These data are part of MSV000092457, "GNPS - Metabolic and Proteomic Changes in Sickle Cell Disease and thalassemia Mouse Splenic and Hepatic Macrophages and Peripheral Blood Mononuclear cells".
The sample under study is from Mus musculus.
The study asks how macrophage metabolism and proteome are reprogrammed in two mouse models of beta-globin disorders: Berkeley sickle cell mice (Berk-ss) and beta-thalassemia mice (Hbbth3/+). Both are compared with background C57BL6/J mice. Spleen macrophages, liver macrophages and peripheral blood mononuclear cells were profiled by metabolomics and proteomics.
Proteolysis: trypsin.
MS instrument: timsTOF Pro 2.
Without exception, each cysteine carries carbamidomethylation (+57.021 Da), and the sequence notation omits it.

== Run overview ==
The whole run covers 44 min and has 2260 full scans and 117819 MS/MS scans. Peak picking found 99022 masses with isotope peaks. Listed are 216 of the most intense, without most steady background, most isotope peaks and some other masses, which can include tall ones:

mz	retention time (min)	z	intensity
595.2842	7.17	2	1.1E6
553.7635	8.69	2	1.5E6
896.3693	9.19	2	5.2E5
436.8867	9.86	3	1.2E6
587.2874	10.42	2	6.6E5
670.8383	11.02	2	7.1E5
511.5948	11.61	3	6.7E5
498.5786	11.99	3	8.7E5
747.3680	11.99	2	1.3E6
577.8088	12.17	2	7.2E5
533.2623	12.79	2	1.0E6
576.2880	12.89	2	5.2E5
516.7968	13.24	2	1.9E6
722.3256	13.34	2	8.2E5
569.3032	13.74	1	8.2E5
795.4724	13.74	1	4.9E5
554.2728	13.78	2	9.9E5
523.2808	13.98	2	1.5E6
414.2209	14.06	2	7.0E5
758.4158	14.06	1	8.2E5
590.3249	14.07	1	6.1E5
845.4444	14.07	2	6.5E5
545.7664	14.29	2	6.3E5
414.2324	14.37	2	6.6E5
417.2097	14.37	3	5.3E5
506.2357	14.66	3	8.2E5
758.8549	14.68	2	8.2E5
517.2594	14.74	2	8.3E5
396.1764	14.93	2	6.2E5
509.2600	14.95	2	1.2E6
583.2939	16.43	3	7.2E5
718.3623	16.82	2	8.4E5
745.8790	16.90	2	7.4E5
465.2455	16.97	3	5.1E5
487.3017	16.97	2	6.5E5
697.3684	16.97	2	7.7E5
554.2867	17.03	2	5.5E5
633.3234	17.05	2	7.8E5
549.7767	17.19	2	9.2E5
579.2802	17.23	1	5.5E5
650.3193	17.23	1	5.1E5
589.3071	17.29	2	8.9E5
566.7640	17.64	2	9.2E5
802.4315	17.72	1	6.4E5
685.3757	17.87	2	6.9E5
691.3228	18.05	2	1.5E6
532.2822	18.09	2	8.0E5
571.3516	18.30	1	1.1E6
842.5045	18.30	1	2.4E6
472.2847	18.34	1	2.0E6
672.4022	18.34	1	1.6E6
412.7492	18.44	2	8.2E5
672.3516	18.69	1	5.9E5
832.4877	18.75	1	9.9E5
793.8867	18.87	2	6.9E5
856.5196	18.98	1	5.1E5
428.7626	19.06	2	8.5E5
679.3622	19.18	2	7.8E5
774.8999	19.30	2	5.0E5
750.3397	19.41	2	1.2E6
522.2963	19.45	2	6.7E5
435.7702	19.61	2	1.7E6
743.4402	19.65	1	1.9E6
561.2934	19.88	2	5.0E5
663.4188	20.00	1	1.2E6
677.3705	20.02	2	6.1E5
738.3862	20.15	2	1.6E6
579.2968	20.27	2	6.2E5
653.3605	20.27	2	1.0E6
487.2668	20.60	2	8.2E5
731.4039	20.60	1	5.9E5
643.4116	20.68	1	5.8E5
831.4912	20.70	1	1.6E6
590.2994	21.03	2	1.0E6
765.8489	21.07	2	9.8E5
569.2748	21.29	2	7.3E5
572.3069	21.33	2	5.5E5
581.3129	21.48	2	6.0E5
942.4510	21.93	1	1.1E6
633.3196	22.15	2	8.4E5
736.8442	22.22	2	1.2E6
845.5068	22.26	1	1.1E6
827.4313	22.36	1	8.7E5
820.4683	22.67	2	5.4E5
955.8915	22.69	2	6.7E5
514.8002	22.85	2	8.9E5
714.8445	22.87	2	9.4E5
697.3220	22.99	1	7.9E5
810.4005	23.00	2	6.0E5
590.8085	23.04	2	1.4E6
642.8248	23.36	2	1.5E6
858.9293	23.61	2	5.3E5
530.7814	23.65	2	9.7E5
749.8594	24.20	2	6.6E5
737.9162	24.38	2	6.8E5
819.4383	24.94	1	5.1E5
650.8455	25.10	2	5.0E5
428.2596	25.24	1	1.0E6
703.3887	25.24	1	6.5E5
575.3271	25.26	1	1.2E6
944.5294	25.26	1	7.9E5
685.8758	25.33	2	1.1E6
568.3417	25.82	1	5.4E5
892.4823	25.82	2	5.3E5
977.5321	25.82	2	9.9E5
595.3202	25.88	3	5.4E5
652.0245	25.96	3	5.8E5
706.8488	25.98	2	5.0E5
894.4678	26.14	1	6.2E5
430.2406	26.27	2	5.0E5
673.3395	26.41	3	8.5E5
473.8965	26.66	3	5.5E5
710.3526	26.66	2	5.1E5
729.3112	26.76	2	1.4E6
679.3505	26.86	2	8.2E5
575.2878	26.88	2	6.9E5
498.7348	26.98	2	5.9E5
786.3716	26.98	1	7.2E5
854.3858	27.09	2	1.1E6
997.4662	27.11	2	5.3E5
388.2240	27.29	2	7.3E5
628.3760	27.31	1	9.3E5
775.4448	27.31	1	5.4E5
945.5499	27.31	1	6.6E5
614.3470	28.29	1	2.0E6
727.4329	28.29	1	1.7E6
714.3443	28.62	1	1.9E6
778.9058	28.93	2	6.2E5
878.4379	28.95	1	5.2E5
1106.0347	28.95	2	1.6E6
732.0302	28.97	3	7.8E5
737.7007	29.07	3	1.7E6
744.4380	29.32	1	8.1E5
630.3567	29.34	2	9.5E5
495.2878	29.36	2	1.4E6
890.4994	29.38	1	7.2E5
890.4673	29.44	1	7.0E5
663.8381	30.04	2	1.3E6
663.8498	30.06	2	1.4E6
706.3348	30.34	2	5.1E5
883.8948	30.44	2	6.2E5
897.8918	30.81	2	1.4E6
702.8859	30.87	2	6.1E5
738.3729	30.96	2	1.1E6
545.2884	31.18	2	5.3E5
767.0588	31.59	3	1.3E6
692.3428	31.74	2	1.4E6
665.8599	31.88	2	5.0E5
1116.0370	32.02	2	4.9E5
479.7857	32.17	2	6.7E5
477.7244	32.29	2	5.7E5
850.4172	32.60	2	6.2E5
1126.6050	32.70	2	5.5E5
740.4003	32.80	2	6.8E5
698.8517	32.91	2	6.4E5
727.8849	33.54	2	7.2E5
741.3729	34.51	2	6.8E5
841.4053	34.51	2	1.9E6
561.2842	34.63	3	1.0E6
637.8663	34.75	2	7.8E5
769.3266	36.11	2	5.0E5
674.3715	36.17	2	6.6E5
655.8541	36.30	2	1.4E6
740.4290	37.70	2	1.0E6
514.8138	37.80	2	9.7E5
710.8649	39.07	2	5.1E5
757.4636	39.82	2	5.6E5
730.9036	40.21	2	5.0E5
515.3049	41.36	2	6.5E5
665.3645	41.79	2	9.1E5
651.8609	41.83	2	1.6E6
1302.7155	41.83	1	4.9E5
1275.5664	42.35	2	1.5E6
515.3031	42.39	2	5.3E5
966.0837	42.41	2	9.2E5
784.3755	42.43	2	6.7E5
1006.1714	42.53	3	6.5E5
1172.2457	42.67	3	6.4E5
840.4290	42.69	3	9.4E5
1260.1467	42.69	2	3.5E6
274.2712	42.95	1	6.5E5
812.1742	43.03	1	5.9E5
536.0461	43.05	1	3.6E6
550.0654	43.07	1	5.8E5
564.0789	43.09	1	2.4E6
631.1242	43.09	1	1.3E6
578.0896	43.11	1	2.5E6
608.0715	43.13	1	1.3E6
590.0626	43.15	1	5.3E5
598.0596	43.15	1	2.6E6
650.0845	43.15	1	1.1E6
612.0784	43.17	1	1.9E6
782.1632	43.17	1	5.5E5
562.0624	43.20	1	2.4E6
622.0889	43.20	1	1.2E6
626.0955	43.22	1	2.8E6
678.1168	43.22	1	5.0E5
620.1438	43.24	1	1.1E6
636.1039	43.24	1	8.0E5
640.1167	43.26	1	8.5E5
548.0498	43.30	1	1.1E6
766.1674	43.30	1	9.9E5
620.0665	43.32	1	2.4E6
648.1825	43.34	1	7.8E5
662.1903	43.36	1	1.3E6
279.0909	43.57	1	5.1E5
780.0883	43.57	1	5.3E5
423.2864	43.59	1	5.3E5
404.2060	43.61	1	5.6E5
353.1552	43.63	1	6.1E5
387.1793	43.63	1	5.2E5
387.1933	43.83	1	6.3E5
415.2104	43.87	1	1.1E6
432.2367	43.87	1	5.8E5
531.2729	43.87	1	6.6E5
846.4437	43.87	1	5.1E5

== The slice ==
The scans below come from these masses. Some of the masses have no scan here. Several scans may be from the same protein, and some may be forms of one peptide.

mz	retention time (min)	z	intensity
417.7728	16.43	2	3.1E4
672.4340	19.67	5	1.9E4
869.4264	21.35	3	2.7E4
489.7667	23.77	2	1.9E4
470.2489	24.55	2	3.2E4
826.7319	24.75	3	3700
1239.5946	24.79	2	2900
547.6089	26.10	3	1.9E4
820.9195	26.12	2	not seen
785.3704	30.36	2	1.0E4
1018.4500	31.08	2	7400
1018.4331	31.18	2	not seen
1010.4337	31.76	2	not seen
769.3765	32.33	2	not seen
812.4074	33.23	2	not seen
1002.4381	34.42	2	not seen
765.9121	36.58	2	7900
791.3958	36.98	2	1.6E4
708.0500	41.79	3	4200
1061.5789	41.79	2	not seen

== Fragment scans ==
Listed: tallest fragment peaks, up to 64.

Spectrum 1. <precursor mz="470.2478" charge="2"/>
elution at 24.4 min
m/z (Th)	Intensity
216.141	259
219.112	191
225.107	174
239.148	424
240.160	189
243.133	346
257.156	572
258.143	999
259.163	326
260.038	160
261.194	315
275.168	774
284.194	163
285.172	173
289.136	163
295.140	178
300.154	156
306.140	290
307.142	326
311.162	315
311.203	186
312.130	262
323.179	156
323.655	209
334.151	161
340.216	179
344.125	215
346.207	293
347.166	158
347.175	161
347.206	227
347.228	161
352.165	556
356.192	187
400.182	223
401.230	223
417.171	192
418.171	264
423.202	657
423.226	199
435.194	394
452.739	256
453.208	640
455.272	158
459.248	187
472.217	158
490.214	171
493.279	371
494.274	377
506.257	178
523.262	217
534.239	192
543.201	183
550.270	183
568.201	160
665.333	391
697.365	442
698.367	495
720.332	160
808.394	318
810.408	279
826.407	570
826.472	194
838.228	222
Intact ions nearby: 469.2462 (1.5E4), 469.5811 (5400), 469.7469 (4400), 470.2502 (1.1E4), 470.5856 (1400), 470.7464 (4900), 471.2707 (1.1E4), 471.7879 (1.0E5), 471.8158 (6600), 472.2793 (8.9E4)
Possible peptides:
1) LEGFFAQK (confidence 99%)
Protein: Deoxyribonuclease-2-alpha (Dnase2, P56542)
Ion assignments:
* 243.133 = b2
* 258.143 = y2-17
* 275.168 = y2
* 300.154 = b3
* 346.207 = y3
* 352.165 = internal-GFF
* 423.202 = internal-GFFA
* 493.279 = y4
* 665.333 = b6
* 697.365 = y6
* 808.394 = y7-18
* 826.407 = y7

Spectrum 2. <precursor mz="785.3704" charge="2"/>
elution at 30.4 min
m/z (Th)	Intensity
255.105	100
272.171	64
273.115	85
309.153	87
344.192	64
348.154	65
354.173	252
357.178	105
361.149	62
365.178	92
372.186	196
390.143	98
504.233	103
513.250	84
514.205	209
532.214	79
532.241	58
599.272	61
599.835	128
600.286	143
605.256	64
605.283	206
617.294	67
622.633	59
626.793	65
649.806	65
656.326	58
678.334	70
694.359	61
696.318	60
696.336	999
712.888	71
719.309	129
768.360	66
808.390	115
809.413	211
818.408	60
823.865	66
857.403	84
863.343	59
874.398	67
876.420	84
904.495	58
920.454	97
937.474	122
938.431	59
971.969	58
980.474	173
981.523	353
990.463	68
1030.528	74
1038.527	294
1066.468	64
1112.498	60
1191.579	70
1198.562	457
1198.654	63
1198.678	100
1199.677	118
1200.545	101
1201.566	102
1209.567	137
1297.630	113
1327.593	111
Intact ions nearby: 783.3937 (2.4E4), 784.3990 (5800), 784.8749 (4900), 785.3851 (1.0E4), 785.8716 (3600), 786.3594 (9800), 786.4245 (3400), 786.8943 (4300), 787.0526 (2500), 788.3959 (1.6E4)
Possible peptides:
1) GGGTVCTQLPSFW[+31.9898]K (confidence 90%)
Protein: Deoxyribonuclease-2-alpha (Dnase2, P56542)
Ion assignments:
* 255.105 = b4-18
* 273.115 = b4
* 344.192 = a5
* 348.154 = y2-17
* 354.173 = b5-18
* 365.178 = y2
* 372.186 = b5
* 390.143 = internal-CTQ
* 514.205 = b6-18
* 532.214 = b6
* 599.272 = y4
* 678.334 = y5-18
* 696.336 = y5
* 809.413 = y6
* 874.398 = b9
* 920.454 = y7-17
* 937.474 = y7
* 1038.527 = y8
* 1198.562 = y9
* 1297.630 = y10

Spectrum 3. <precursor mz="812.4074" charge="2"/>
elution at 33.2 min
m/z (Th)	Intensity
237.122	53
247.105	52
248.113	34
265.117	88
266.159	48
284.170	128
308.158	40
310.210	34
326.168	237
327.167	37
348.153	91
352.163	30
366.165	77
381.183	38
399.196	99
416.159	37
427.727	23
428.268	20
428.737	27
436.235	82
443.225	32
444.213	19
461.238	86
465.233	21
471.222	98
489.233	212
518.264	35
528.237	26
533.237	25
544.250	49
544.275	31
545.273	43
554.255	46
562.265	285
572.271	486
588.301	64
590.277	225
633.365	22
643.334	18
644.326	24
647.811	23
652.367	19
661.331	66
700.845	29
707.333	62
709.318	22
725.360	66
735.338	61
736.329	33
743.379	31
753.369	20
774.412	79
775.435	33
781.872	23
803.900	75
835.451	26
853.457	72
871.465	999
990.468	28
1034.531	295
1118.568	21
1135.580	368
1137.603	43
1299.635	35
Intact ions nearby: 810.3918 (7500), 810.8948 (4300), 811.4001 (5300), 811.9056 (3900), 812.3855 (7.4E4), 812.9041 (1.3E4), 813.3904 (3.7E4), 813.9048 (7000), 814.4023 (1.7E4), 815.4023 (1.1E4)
Possible peptides:
1) [-17.0265]-QLTYTYPLVYDHK (confidence 99%)
Protein: Deoxyribonuclease-2-alpha (Dnase2, P56542)
Ion assignments:
* 237.122 = internal-TY-28
* 247.105 = internal-TY-18
* 265.117 = internal-TY
* 266.159 = y2-18
* 284.170 = y2
* 308.158 = b3-18
* 310.210 = internal-PLV
* 326.168 = b3
* 348.153 = internal-TYT-18
* 366.165 = internal-TYT
* 381.183 = y3-18
* 399.196 = y3
* 416.159 = internal-YDH
* 427.727 = y7-17^2+
* 436.235 = y7^2+
* 461.238 = a4
* 471.222 = b4-18
* 489.233 = b4
* 544.250 = y4-18
* 562.265 = y4
* 572.271 = b5-18
* 588.301 = internal-PLVYD
* 590.277 = b5
* 661.331 = y5
* 725.360 = internal-PLVYDH
* 735.338 = b6-18
* 736.329 = b6-17
* 774.412 = y6
* 803.900 = parent-17^2+
* 853.457 = y7-18
* 871.465 = y7
* 1034.531 = y8
* 1118.568 = y9-17
* 1135.580 = y9

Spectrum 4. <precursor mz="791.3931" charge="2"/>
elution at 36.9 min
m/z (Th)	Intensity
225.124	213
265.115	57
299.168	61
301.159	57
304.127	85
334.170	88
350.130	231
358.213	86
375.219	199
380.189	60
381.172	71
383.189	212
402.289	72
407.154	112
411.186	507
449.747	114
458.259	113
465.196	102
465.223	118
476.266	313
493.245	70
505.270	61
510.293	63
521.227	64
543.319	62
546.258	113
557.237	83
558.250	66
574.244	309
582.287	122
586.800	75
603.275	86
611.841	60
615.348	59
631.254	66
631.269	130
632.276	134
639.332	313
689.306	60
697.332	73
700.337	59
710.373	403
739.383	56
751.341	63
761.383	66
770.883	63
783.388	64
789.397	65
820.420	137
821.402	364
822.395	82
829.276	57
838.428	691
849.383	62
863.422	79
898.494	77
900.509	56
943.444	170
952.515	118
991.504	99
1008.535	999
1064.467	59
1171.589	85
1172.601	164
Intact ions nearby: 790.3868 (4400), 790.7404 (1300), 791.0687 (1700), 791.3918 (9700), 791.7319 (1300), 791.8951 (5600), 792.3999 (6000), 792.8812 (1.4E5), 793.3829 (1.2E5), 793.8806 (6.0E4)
Possible peptides:
1) [-18.0106]-ELGEYGLQAYTEVK (confidence 75%)
Protein: Aldehyde dehydrogenase, mitochondrial (Aldh2, P47738), if the peptide is right
Ion assignments:
* 225.124 = b2
* 265.115 = internal-YT
* 299.168 = internal-GLQ
* 350.130 = internal-GEY
* 375.219 = y3
* 383.189 = a4
* 407.154 = internal-GEYG
* 411.186 = b4
* 458.259 = y4-18
* 465.196 = internal-AYTE
* 476.266 = y4
* 546.258 = a5
* 574.244 = b5
* 603.275 = a6
* 631.269 = b6
* 639.332 = y5
* 710.373 = y6
* 820.420 = y7-18
* 821.402 = y7-17
* 838.428 = y7
* 943.444 = b9
* 991.504 = y9-17
* 1008.535 = y9
* 1171.589 = y10

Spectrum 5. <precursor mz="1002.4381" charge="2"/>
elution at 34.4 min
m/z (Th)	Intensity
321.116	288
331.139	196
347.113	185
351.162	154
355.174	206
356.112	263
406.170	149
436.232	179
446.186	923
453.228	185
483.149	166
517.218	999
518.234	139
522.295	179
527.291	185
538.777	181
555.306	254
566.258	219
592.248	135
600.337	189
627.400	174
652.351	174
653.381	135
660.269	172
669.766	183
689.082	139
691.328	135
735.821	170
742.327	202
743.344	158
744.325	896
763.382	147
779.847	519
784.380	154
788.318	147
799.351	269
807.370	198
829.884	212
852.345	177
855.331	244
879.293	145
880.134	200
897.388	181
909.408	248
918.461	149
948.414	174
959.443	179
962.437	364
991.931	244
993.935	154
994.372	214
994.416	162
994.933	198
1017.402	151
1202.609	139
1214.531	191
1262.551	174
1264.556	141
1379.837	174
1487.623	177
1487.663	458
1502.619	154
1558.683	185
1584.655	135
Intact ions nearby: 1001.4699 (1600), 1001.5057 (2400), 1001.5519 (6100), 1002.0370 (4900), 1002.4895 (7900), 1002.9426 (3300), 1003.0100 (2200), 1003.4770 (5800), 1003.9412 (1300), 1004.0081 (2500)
Possible peptides:
1) WCVAPQGPWACVGDMNR (confidence 99%)
Protein: Deoxyribonuclease-2-alpha (Dnase2, P56542)
Ion assignments:
* 347.113 = b2
* 355.174 = internal-PWA
* 446.186 = b3
* 517.218 = b4
* 592.248 = y5
* 691.328 = y6
* 735.821 = y13-17^2+
* 742.327 = b6
* 744.325 = y13^2+
* 779.847 = y14^2+
* 799.351 = b7
* 909.408 = y16^2+
* 993.935 = parent-17^2+
* 1262.551 = y11
* 1487.663 = y13
* 1558.683 = y14
* 1584.655 = b14

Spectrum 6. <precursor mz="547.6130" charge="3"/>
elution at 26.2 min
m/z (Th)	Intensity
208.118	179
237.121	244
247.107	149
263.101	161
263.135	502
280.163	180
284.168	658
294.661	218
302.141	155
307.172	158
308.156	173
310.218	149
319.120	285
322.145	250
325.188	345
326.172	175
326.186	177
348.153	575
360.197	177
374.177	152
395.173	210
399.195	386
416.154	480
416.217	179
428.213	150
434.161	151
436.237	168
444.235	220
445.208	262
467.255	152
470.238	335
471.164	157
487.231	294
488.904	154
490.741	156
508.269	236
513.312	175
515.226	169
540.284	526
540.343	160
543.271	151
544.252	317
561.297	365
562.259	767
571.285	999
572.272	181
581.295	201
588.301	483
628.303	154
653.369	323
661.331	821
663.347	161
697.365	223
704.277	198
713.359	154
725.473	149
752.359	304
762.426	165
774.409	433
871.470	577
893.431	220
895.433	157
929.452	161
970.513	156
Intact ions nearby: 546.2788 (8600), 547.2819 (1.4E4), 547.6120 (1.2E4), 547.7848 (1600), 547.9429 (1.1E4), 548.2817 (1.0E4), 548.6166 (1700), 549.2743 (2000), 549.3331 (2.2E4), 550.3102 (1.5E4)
Compared with scan 3, the neutral mass is about 17.02 Da heavier. Shared peaks include scan 3's y2, y3, y4, y5, y6, y7 and y7^2+.
Possible peptides:
1) QLTYTYPLVYDHK (confidence 99%)
Protein: Deoxyribonuclease-2-alpha (Dnase2, P56542)
Ion assignments:
* 284.168 = y2
* 325.188 = b3-18
* 326.172 = b3-17
* 399.195 = y3
* 416.154 = internal-YDH
* 436.237 = y7^2+
* 515.226 = internal-VYDH
* 544.252 = y4-18
* 562.259 = y4
* 588.301 = internal-PLVYD
* 661.331 = y5
* 752.359 = b6-18
* 774.409 = y6
* 871.470 = y7

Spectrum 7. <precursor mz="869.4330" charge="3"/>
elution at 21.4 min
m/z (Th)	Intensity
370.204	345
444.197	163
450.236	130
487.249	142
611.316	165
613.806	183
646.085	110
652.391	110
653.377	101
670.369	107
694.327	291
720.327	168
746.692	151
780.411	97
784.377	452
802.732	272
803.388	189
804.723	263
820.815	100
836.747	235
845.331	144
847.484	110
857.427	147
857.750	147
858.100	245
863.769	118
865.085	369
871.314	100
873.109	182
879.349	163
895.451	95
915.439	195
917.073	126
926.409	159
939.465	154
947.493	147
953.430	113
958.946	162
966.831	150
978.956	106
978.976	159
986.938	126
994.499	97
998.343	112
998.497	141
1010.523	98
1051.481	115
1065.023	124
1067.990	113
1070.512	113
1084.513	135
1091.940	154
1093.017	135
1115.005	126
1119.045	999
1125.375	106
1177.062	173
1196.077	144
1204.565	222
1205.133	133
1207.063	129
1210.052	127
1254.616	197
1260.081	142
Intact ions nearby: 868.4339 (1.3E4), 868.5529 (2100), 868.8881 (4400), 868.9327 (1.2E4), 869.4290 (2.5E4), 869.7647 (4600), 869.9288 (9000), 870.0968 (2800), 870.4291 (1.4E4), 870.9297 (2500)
Possible peptides:
1) VVGNPFDSRTEQGPQVDETQFKK (confidence 90%)
Protein: Aldehyde dehydrogenase, mitochondrial (Aldh2, P47738)
Ion assignments:
* 370.204 = b4
* 450.236 = b5-17
* 694.327 = b13^2+
* 780.411 = y6
* 784.377 = y20^3+
* 863.769 = parent-17^3+
* 895.451 = y7
* 939.465 = y16^2+
* 994.499 = y8
* 1070.512 = y18^2+
* 1084.513 = b20-17^2+
* 1093.017 = b20^2+
* 1119.045 = y19^2+
* 1196.077 = y21-17^2+
* 1204.565 = y21^2+

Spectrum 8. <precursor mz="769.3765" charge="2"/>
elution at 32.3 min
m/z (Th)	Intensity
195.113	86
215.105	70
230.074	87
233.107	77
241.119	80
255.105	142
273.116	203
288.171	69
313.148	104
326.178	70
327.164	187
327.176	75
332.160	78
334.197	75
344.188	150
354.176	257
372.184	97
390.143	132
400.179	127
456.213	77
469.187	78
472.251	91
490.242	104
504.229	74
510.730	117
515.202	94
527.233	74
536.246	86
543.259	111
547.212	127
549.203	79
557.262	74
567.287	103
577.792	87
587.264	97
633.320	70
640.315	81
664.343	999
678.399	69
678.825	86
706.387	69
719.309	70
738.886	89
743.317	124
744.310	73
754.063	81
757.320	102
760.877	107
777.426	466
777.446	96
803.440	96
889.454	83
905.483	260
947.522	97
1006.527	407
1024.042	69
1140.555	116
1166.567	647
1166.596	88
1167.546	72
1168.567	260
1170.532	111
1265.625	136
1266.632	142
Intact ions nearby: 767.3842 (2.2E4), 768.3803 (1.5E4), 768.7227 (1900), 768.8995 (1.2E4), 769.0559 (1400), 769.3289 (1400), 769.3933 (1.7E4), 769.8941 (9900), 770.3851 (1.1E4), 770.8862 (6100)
Relative to scan 2, this peptide measures about 31.99 Da lighter. Recurring here: scan 2's b4 and b5. Moved by the same mass: that scan's y4 to 567.287, y5 to 664.343, y6 to 777.426, y7 to 905.483, y8 to 1006.527.
Possible peptides:
1) GGGTVCTQLPSFWK (confidence 99%)
Protein: Deoxyribonuclease-2-alpha (Dnase2, P56542)
Ion assignments:
* 255.105 = b4-18
* 273.116 = b4
* 332.160 = internal-PSF
* 344.188 = a5
* 354.176 = b5-18
* 372.184 = b5
* 390.143 = internal-CTQ
* 567.287 = y4
* 633.320 = y10^2+
* 664.343 = y5
* 743.317 = b8-18
* 777.426 = y6
* 905.483 = y7
* 1006.527 = y8
* 1166.567 = y9
* 1265.625 = y10
* 1266.632 = y10 13C

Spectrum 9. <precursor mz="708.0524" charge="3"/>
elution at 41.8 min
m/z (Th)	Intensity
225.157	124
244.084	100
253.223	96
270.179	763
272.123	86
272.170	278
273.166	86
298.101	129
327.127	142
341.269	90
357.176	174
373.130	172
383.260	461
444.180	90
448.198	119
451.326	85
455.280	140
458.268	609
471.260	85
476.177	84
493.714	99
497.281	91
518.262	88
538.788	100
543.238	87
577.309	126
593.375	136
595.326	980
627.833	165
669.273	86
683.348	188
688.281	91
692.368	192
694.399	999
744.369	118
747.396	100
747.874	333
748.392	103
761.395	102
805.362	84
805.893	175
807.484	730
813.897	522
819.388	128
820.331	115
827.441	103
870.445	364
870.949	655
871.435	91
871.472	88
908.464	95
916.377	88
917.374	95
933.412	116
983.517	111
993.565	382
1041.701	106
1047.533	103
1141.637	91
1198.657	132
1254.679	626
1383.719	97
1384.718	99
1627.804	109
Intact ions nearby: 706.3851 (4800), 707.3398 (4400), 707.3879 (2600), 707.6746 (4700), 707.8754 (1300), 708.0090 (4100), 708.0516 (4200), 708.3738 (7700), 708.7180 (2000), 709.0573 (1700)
Possible peptides:
1) GVLLLDQEGGFWLVHSVPR (confidence 99%)
Protein: Deoxyribonuclease-2-alpha (Dnase2, P56542)
Ion assignments:
* 270.179 = b3
* 272.170 = y2
* 357.176 = internal-LDQ
* 373.130 = internal-DQE
* 383.260 = b4
* 448.198 = internal-GGFW
* 455.280 = internal-LLLD
* 458.268 = y4
* 497.281 = y8^2+
* 577.309 = y5-18
* 593.375 = b6-18
* 595.326 = y5
* 627.833 = y11^2+
* 683.348 = y12-18^2+
* 692.368 = y12^2+
* 694.399 = y6
* 747.396 = y13-18^2+
* 747.874 = y13-17^2+
* 807.484 = y7
* 813.897 = y14^2+
* 870.445 = y15^2+
* 870.949 = y15^2+ 13C
* 908.464 = b9-17
* 983.517 = y17^2+
* 993.565 = y8
* 1254.679 = y11
* 1383.719 = y12
* 1384.718 = y12 13C

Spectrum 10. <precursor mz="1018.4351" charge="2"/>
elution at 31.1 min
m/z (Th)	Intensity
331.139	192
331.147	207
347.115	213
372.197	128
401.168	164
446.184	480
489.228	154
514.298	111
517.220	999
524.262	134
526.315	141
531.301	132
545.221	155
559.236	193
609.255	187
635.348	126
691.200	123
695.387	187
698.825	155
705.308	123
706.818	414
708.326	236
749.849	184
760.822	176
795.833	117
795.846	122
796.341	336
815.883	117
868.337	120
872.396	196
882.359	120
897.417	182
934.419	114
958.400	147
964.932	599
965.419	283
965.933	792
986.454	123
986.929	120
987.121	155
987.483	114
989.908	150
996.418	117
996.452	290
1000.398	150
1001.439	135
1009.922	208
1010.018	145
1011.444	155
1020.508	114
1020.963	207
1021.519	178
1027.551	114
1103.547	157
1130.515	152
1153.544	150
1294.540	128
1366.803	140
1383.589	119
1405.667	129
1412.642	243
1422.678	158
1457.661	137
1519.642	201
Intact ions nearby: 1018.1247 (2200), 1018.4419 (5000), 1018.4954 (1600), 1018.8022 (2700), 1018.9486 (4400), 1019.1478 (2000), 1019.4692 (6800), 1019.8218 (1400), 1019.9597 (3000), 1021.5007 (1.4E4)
Possible peptides: no confident match

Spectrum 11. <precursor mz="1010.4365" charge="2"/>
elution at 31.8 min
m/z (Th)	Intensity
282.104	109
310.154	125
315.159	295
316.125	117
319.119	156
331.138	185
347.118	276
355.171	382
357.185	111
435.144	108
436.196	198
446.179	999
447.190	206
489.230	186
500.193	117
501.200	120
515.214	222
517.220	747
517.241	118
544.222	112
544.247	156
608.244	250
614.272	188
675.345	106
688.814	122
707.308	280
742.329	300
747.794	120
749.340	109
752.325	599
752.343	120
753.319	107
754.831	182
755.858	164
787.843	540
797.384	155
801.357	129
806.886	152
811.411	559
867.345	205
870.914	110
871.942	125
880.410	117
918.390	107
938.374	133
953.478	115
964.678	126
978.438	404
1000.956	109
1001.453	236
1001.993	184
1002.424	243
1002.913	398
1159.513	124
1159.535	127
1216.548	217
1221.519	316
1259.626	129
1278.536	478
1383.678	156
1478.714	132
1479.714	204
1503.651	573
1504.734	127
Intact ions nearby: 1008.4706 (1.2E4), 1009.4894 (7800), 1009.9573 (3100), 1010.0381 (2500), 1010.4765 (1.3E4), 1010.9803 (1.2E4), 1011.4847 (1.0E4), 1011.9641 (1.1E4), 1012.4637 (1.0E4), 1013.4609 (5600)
Relative to scan 5, this peptide measures about 16.00 Da heavier. Shared peaks include scan 5's b2, b3, b4 and b6. Shifted by that mass, divided by the ion's charge: scan 5's y5 to 608.244, y6 to 707.308, y11 to 1278.536, y13 to 1503.651, y13^2+ to 752.325.
Possible peptides:
1) WCVAPQGPWACVGDM[+15.9949]NR (confidence 99%)
Protein: Deoxyribonuclease-2-alpha (Dnase2, P56542)
Ion assignments:
* 319.119 = a2
* 347.118 = b2
* 436.196 = y3
* 446.179 = b3
* 489.230 = a4
* 517.220 = b4
* 544.247 = y5-64
* 608.244 = y5
* 614.272 = b5
* 707.308 = y6
* 742.329 = b6
* 752.325 = y13^2+
* 787.843 = y14^2+
* 867.345 = y7
* 938.374 = y8
* 978.438 = parent-64^2+
* 1221.519 = y10
* 1278.536 = y11
* 1503.651 = y13

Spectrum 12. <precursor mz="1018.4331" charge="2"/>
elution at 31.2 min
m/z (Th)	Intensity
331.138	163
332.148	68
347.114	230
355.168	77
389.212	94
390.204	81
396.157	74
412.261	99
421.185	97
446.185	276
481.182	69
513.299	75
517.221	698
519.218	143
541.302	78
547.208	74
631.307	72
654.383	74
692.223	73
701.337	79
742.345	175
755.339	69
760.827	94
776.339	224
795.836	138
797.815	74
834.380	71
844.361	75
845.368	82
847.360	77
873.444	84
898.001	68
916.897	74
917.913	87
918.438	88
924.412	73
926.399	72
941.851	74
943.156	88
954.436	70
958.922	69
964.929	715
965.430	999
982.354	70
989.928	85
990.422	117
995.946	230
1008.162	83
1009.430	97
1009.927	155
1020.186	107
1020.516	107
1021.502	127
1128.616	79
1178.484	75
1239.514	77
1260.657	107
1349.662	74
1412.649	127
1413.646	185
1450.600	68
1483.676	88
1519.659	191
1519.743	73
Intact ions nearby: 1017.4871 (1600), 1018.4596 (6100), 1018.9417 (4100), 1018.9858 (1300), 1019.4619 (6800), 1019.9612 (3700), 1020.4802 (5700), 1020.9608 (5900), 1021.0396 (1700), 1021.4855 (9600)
Possible peptides: unidentified

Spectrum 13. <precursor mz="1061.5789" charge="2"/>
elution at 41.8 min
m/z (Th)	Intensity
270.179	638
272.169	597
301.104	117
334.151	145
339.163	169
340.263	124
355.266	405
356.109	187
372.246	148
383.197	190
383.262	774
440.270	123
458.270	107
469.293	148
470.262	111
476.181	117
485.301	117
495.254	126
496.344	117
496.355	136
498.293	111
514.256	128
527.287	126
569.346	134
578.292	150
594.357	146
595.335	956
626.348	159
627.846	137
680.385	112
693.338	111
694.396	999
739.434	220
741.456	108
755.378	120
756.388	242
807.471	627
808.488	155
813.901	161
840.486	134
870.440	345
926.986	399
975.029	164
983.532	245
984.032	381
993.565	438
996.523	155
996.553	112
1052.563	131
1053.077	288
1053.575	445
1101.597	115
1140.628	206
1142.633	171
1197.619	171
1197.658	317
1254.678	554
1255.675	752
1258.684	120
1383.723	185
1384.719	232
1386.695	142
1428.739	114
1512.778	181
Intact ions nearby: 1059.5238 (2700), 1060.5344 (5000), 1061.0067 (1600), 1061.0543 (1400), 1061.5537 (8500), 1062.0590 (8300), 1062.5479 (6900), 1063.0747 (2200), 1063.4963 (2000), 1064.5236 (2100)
The same neutral mass as scan 9, at another charge and at about the same time. Recurring here: scan 9's y7, y8, y11, y11^2+, y12, y14^2+, y15^2+ and y17^2+.
Possible peptides:
1) GVLLLDQEGGFWLVHSVPR (confidence 99%)
Protein: Deoxyribonuclease-2-alpha (Dnase2, P56542)
Ion assignments:
* 270.179 = b3
* 272.169 = y2
* 334.151 = internal-FW
* 383.262 = b4
* 440.270 = y4-18
* 458.270 = y4
* 470.262 = internal-LLDQ
* 496.344 = b5
* 595.335 = y5
* 627.846 = y11^2+
* 694.396 = y6
* 739.434 = b7
* 756.388 = y13^2+
* 807.471 = y7
* 813.901 = y14^2+
* 870.440 = y15^2+
* 926.986 = y16^2+
* 975.029 = y17-17^2+
* 983.532 = y17^2+
* 984.032 = y17^2+ 13C
* 993.565 = y8
* 1052.563 = parent-18^2+
* 1053.077 = parent-17^2+
* 1053.575 = parent-17^2+ 13C
* 1140.628 = y9
* 1197.658 = y10
* 1254.678 = y11
* 1255.675 = y11 13C
* 1383.723 = y12
* 1384.719 = y12 13C
* 1428.739 = b13

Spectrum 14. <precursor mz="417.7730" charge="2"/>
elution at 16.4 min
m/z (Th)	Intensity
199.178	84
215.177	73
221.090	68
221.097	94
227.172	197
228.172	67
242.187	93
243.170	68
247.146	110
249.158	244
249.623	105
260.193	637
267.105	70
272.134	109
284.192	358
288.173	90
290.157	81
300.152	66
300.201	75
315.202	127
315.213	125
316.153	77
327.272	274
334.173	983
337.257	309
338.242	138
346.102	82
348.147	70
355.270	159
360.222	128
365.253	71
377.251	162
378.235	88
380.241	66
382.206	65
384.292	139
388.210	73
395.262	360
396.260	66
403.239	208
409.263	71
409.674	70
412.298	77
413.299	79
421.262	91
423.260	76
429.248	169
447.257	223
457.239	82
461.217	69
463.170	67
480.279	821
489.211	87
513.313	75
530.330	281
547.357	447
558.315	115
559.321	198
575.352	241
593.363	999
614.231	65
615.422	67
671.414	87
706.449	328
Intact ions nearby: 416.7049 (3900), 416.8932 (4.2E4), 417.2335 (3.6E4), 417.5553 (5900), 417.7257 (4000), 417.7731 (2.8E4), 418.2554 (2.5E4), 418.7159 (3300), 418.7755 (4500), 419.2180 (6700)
Possible peptides:
1) KILGYIK (confidence 45%)
2) KLLGYLK (confidence 20%)
Protein: Aldehyde dehydrogenase, mitochondrial (Aldh2, P47738) (or a close relative), if the peptide is right
Ion assignments for the first candidate:
* 221.090 = internal-GY
* 242.187 = b2
* 243.170 = y2-17
* 260.193 = y2
* 327.272 = a3
* 334.173 = internal-LGY
* 337.257 = b3-18
* 338.242 = b3-17
* 355.270 = b3
* 395.262 = b4-17
* 409.263 = parent-17^2+
* 412.298 = b4
* 423.260 = y3
* 447.257 = internal-ILGY
* 480.279 = y4
* 547.357 = a5
* 575.352 = b5
* 593.363 = y5
* 671.414 = b6-17
* 706.449 = y6

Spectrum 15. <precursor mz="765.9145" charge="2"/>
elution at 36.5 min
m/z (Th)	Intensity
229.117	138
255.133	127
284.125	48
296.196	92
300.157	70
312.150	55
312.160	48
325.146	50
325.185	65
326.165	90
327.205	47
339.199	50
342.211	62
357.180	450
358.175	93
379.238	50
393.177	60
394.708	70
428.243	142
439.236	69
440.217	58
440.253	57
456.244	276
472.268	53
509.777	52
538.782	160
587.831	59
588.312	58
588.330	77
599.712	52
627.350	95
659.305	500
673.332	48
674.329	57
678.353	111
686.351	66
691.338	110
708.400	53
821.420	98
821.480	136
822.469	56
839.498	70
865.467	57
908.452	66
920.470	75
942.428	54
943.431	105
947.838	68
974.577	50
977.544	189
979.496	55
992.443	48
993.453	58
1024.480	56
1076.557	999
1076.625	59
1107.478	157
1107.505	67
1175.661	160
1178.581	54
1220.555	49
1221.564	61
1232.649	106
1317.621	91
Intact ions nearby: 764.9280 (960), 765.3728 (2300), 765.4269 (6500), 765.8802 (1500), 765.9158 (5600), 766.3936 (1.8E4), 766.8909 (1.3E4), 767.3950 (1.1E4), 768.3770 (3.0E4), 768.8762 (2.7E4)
Possible peptides:
1) DLEPVLSVGVFNNK (confidence 80%)
Protein: Torsin-1B (Tor1b, Q9ER41), if the peptide is right
Ion assignments:
* 229.117 = b2
* 358.175 = y3-17
* 678.353 = y6
* 708.400 = y13^2+
* 977.544 = y9
* 1076.625 = y10
Probable co-eluting peptide: AEVGVPAEFGIWTR/2 at m/z 766.39, with b3 300.157, b4 357.180, b5 456.244, y8 979.496, y9 1076.557, y11 1232.649

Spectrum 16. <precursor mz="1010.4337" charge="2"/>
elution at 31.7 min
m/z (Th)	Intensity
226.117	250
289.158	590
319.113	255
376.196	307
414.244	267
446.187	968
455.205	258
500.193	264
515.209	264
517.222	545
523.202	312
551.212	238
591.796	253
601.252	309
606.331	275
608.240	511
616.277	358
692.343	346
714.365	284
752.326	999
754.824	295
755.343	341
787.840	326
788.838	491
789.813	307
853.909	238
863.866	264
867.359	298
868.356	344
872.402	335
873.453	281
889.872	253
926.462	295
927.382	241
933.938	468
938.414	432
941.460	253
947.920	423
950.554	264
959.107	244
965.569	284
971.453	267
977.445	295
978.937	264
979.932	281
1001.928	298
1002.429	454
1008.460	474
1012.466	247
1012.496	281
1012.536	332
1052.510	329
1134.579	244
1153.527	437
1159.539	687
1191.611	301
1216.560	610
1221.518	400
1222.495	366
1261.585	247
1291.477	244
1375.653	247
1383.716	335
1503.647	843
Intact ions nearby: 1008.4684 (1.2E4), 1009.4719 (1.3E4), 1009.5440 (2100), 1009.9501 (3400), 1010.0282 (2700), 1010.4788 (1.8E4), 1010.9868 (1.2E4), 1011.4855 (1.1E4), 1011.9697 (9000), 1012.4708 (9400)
Same precursor as scan 11 and at about the same time. Shared peaks include that scan's b3, b4, y5, y7, y10, y13, y13^2+ and y14^2+.
Possible peptides:
1) WCVAPQGPWACVGDM[+15.9949]NR (confidence 90%)
Protein: Deoxyribonuclease-2-alpha (Dnase2, P56542)
Ion assignments:
* 289.158 = y2
* 446.187 = b3
* 515.209 = internal-PWAC
* 517.222 = b4
* 608.240 = y5
* 752.326 = y13^2+
* 787.840 = y14^2+
* 867.359 = y7
* 1001.928 = parent-17^2+
* 1002.429 = parent-17^2+ 13C
* 1153.527 = b10
* 1221.518 = y10
* 1503.647 = y13

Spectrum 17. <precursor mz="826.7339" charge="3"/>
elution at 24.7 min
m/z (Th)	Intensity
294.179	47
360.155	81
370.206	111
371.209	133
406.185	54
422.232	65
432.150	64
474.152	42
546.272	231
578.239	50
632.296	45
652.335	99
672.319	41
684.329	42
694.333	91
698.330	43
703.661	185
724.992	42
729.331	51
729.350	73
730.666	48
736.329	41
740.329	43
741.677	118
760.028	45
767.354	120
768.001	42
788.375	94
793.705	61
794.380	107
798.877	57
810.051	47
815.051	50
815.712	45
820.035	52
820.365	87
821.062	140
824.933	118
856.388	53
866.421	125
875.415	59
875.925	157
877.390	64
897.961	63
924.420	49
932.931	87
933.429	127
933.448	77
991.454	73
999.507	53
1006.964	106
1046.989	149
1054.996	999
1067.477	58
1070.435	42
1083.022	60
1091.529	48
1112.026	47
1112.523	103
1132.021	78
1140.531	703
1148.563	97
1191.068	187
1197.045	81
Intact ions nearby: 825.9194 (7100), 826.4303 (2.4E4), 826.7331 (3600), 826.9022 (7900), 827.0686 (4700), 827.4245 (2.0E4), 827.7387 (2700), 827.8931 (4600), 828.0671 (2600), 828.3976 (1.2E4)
Against scan 7, this peptide measures about 128.10 Da lighter. Shared peaks include that scan's b4 and b13^2+. Shifted by that mass, divided by the ion's charge: that scan's y7 to 767.354 (y6 here), y8 to 866.421 (y7 here), y16^2+ to 875.415 (y15^2+ here), y19^2+ to 1054.996 (y18^2+ here), y20^3+ to 741.677 (y19^3+ here).
Possible peptides:
1) VVGNPFDSRTEQGPQVDETQFK (confidence 99%)
Protein: Aldehyde dehydrogenase, mitochondrial (Aldh2, P47738)
Ion assignments:
* 294.179 = y2
* 360.155 = internal-PFD
* 370.206 = b4
* 422.232 = y3
* 546.272 = y9^2+
* 652.335 = y5
* 694.333 = b13^2+
* 729.350 = b7
* 741.677 = y19^3+
* 767.354 = y6
* 793.705 = y21^3+
* 821.062 = parent-17^3+
* 866.421 = y7
* 875.415 = y15^2+
* 924.420 = y16-17^2+
* 932.931 = y16^2+
* 933.429 = y16^2+ 13C
* 1054.996 = y18^2+
* 1091.529 = y9
* 1112.026 = y19^2+
* 1112.523 = y19^2+ 13C
* 1132.021 = y20-17^2+
* 1140.531 = y20^2+
* 1148.563 = y10

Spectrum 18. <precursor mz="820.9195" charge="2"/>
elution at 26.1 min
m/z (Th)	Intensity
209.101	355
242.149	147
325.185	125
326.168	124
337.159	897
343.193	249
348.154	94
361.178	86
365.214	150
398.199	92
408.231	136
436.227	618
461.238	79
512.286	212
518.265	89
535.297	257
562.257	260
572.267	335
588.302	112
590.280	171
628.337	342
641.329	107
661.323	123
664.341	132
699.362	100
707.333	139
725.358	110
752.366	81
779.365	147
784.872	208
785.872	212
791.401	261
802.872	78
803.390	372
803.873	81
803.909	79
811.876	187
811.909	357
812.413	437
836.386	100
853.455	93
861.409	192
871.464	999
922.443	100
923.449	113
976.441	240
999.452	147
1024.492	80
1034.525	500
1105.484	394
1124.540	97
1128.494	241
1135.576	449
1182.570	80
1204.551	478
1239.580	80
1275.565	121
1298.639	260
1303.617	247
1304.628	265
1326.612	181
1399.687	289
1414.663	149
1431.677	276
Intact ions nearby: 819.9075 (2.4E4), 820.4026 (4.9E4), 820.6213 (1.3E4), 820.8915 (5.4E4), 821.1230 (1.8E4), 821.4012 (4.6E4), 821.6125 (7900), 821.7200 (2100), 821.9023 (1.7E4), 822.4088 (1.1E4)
Same neutral mass as scan 6, at another charge and at about the same time. Shared peaks include that scan's y4, y5 and y7.
Possible peptides:
1) QLTYTYPLVYDHK (confidence 99%)
Protein: Deoxyribonuclease-2-alpha (Dnase2, P56542)
Ion assignments:
* 242.149 = b2
* 325.185 = b3-18
* 326.168 = b3-17
* 343.193 = b3
* 562.257 = y4
* 588.302 = internal-PLVYD
* 590.280 = b5-17
* 661.323 = y5
* 725.358 = internal-PLVYDH
* 752.366 = b6-18
* 811.909 = parent-18^2+
* 812.413 = parent-17^2+
* 853.455 = y7-18
* 871.464 = y7
* 1034.525 = y8
* 1135.576 = y9
* 1298.639 = y10
* 1399.687 = y11
Probable co-eluting peptide: AHQVVEDGYEFFAK/2 at m/z 820.39, with b2 209.101, b3 337.159, y3 365.214, b4 436.227, y4 512.286, b5 535.297, y5 641.329, b6 664.341, b7 779.365, b8 836.386, y7 861.409, y8 976.441, b9 999.452, y9 1105.484, b10 1128.494, y10 1204.551, b11 1275.565, y11 1303.617, y12 1431.677

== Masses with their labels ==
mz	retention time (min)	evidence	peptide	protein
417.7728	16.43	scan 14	KILGYIK (only a guess)	Aldh2 (or a close relative), if the peptide is right
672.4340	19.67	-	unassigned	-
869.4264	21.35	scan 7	VVGNPFDSRTEQGPQVDETQFKK	Aldh2
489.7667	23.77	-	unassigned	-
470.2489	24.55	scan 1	LEGFFAQK	Dnase2
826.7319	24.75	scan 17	VVGNPFDSRTEQGPQVDETQFK	Aldh2
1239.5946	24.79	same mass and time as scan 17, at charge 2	VVGNPFDSRTEQGPQVDETQFK	Aldh2
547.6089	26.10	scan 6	QLTYTYPLVYDHK	Dnase2
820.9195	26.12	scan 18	QLTYTYPLVYDHK	Dnase2
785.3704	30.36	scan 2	GGGTVCTQLPSFW[+31.9898]K	Dnase2
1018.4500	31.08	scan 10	unassigned	-
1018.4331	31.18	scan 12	unassigned	-
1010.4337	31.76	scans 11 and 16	WCVAPQGPWACVGDM[+15.9949]NR	Dnase2
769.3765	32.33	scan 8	GGGTVCTQLPSFWK	Dnase2
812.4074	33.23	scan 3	[-17.0265]-QLTYTYPLVYDHK	Dnase2
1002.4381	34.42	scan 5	WCVAPQGPWACVGDMNR	Dnase2
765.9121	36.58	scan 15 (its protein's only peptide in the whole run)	DLEPVLSVGVFNNK (uncertain)	Tor1b, if the peptide is right (rests on one peptide)
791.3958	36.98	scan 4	[-18.0106]-ELGEYGLQAYTEVK (uncertain)	Aldh2, if the peptide is right
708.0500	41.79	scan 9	GVLLLDQEGGFWLVHSVPR	Dnase2
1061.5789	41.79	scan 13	GVLLLDQEGGFWLVHSVPR	Dnase2

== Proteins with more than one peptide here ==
- Scans 1, 2, 3, 5, 6, 8, 9, 11, 13, 16 and 18: 5 peptides of Deoxyribonuclease-2-alpha (Dnase2, P56542). These scans cover residues 118-136, 175-195, 300-316 and 324-337 of its 353 residues.
- Scans 7 and 17: 2 peptides of Aldehyde dehydrogenase, mitochondrial (Aldh2, P47738). These scans cover residues 349-371 of its 519 residues. Scans 4 and 14 may belong here too.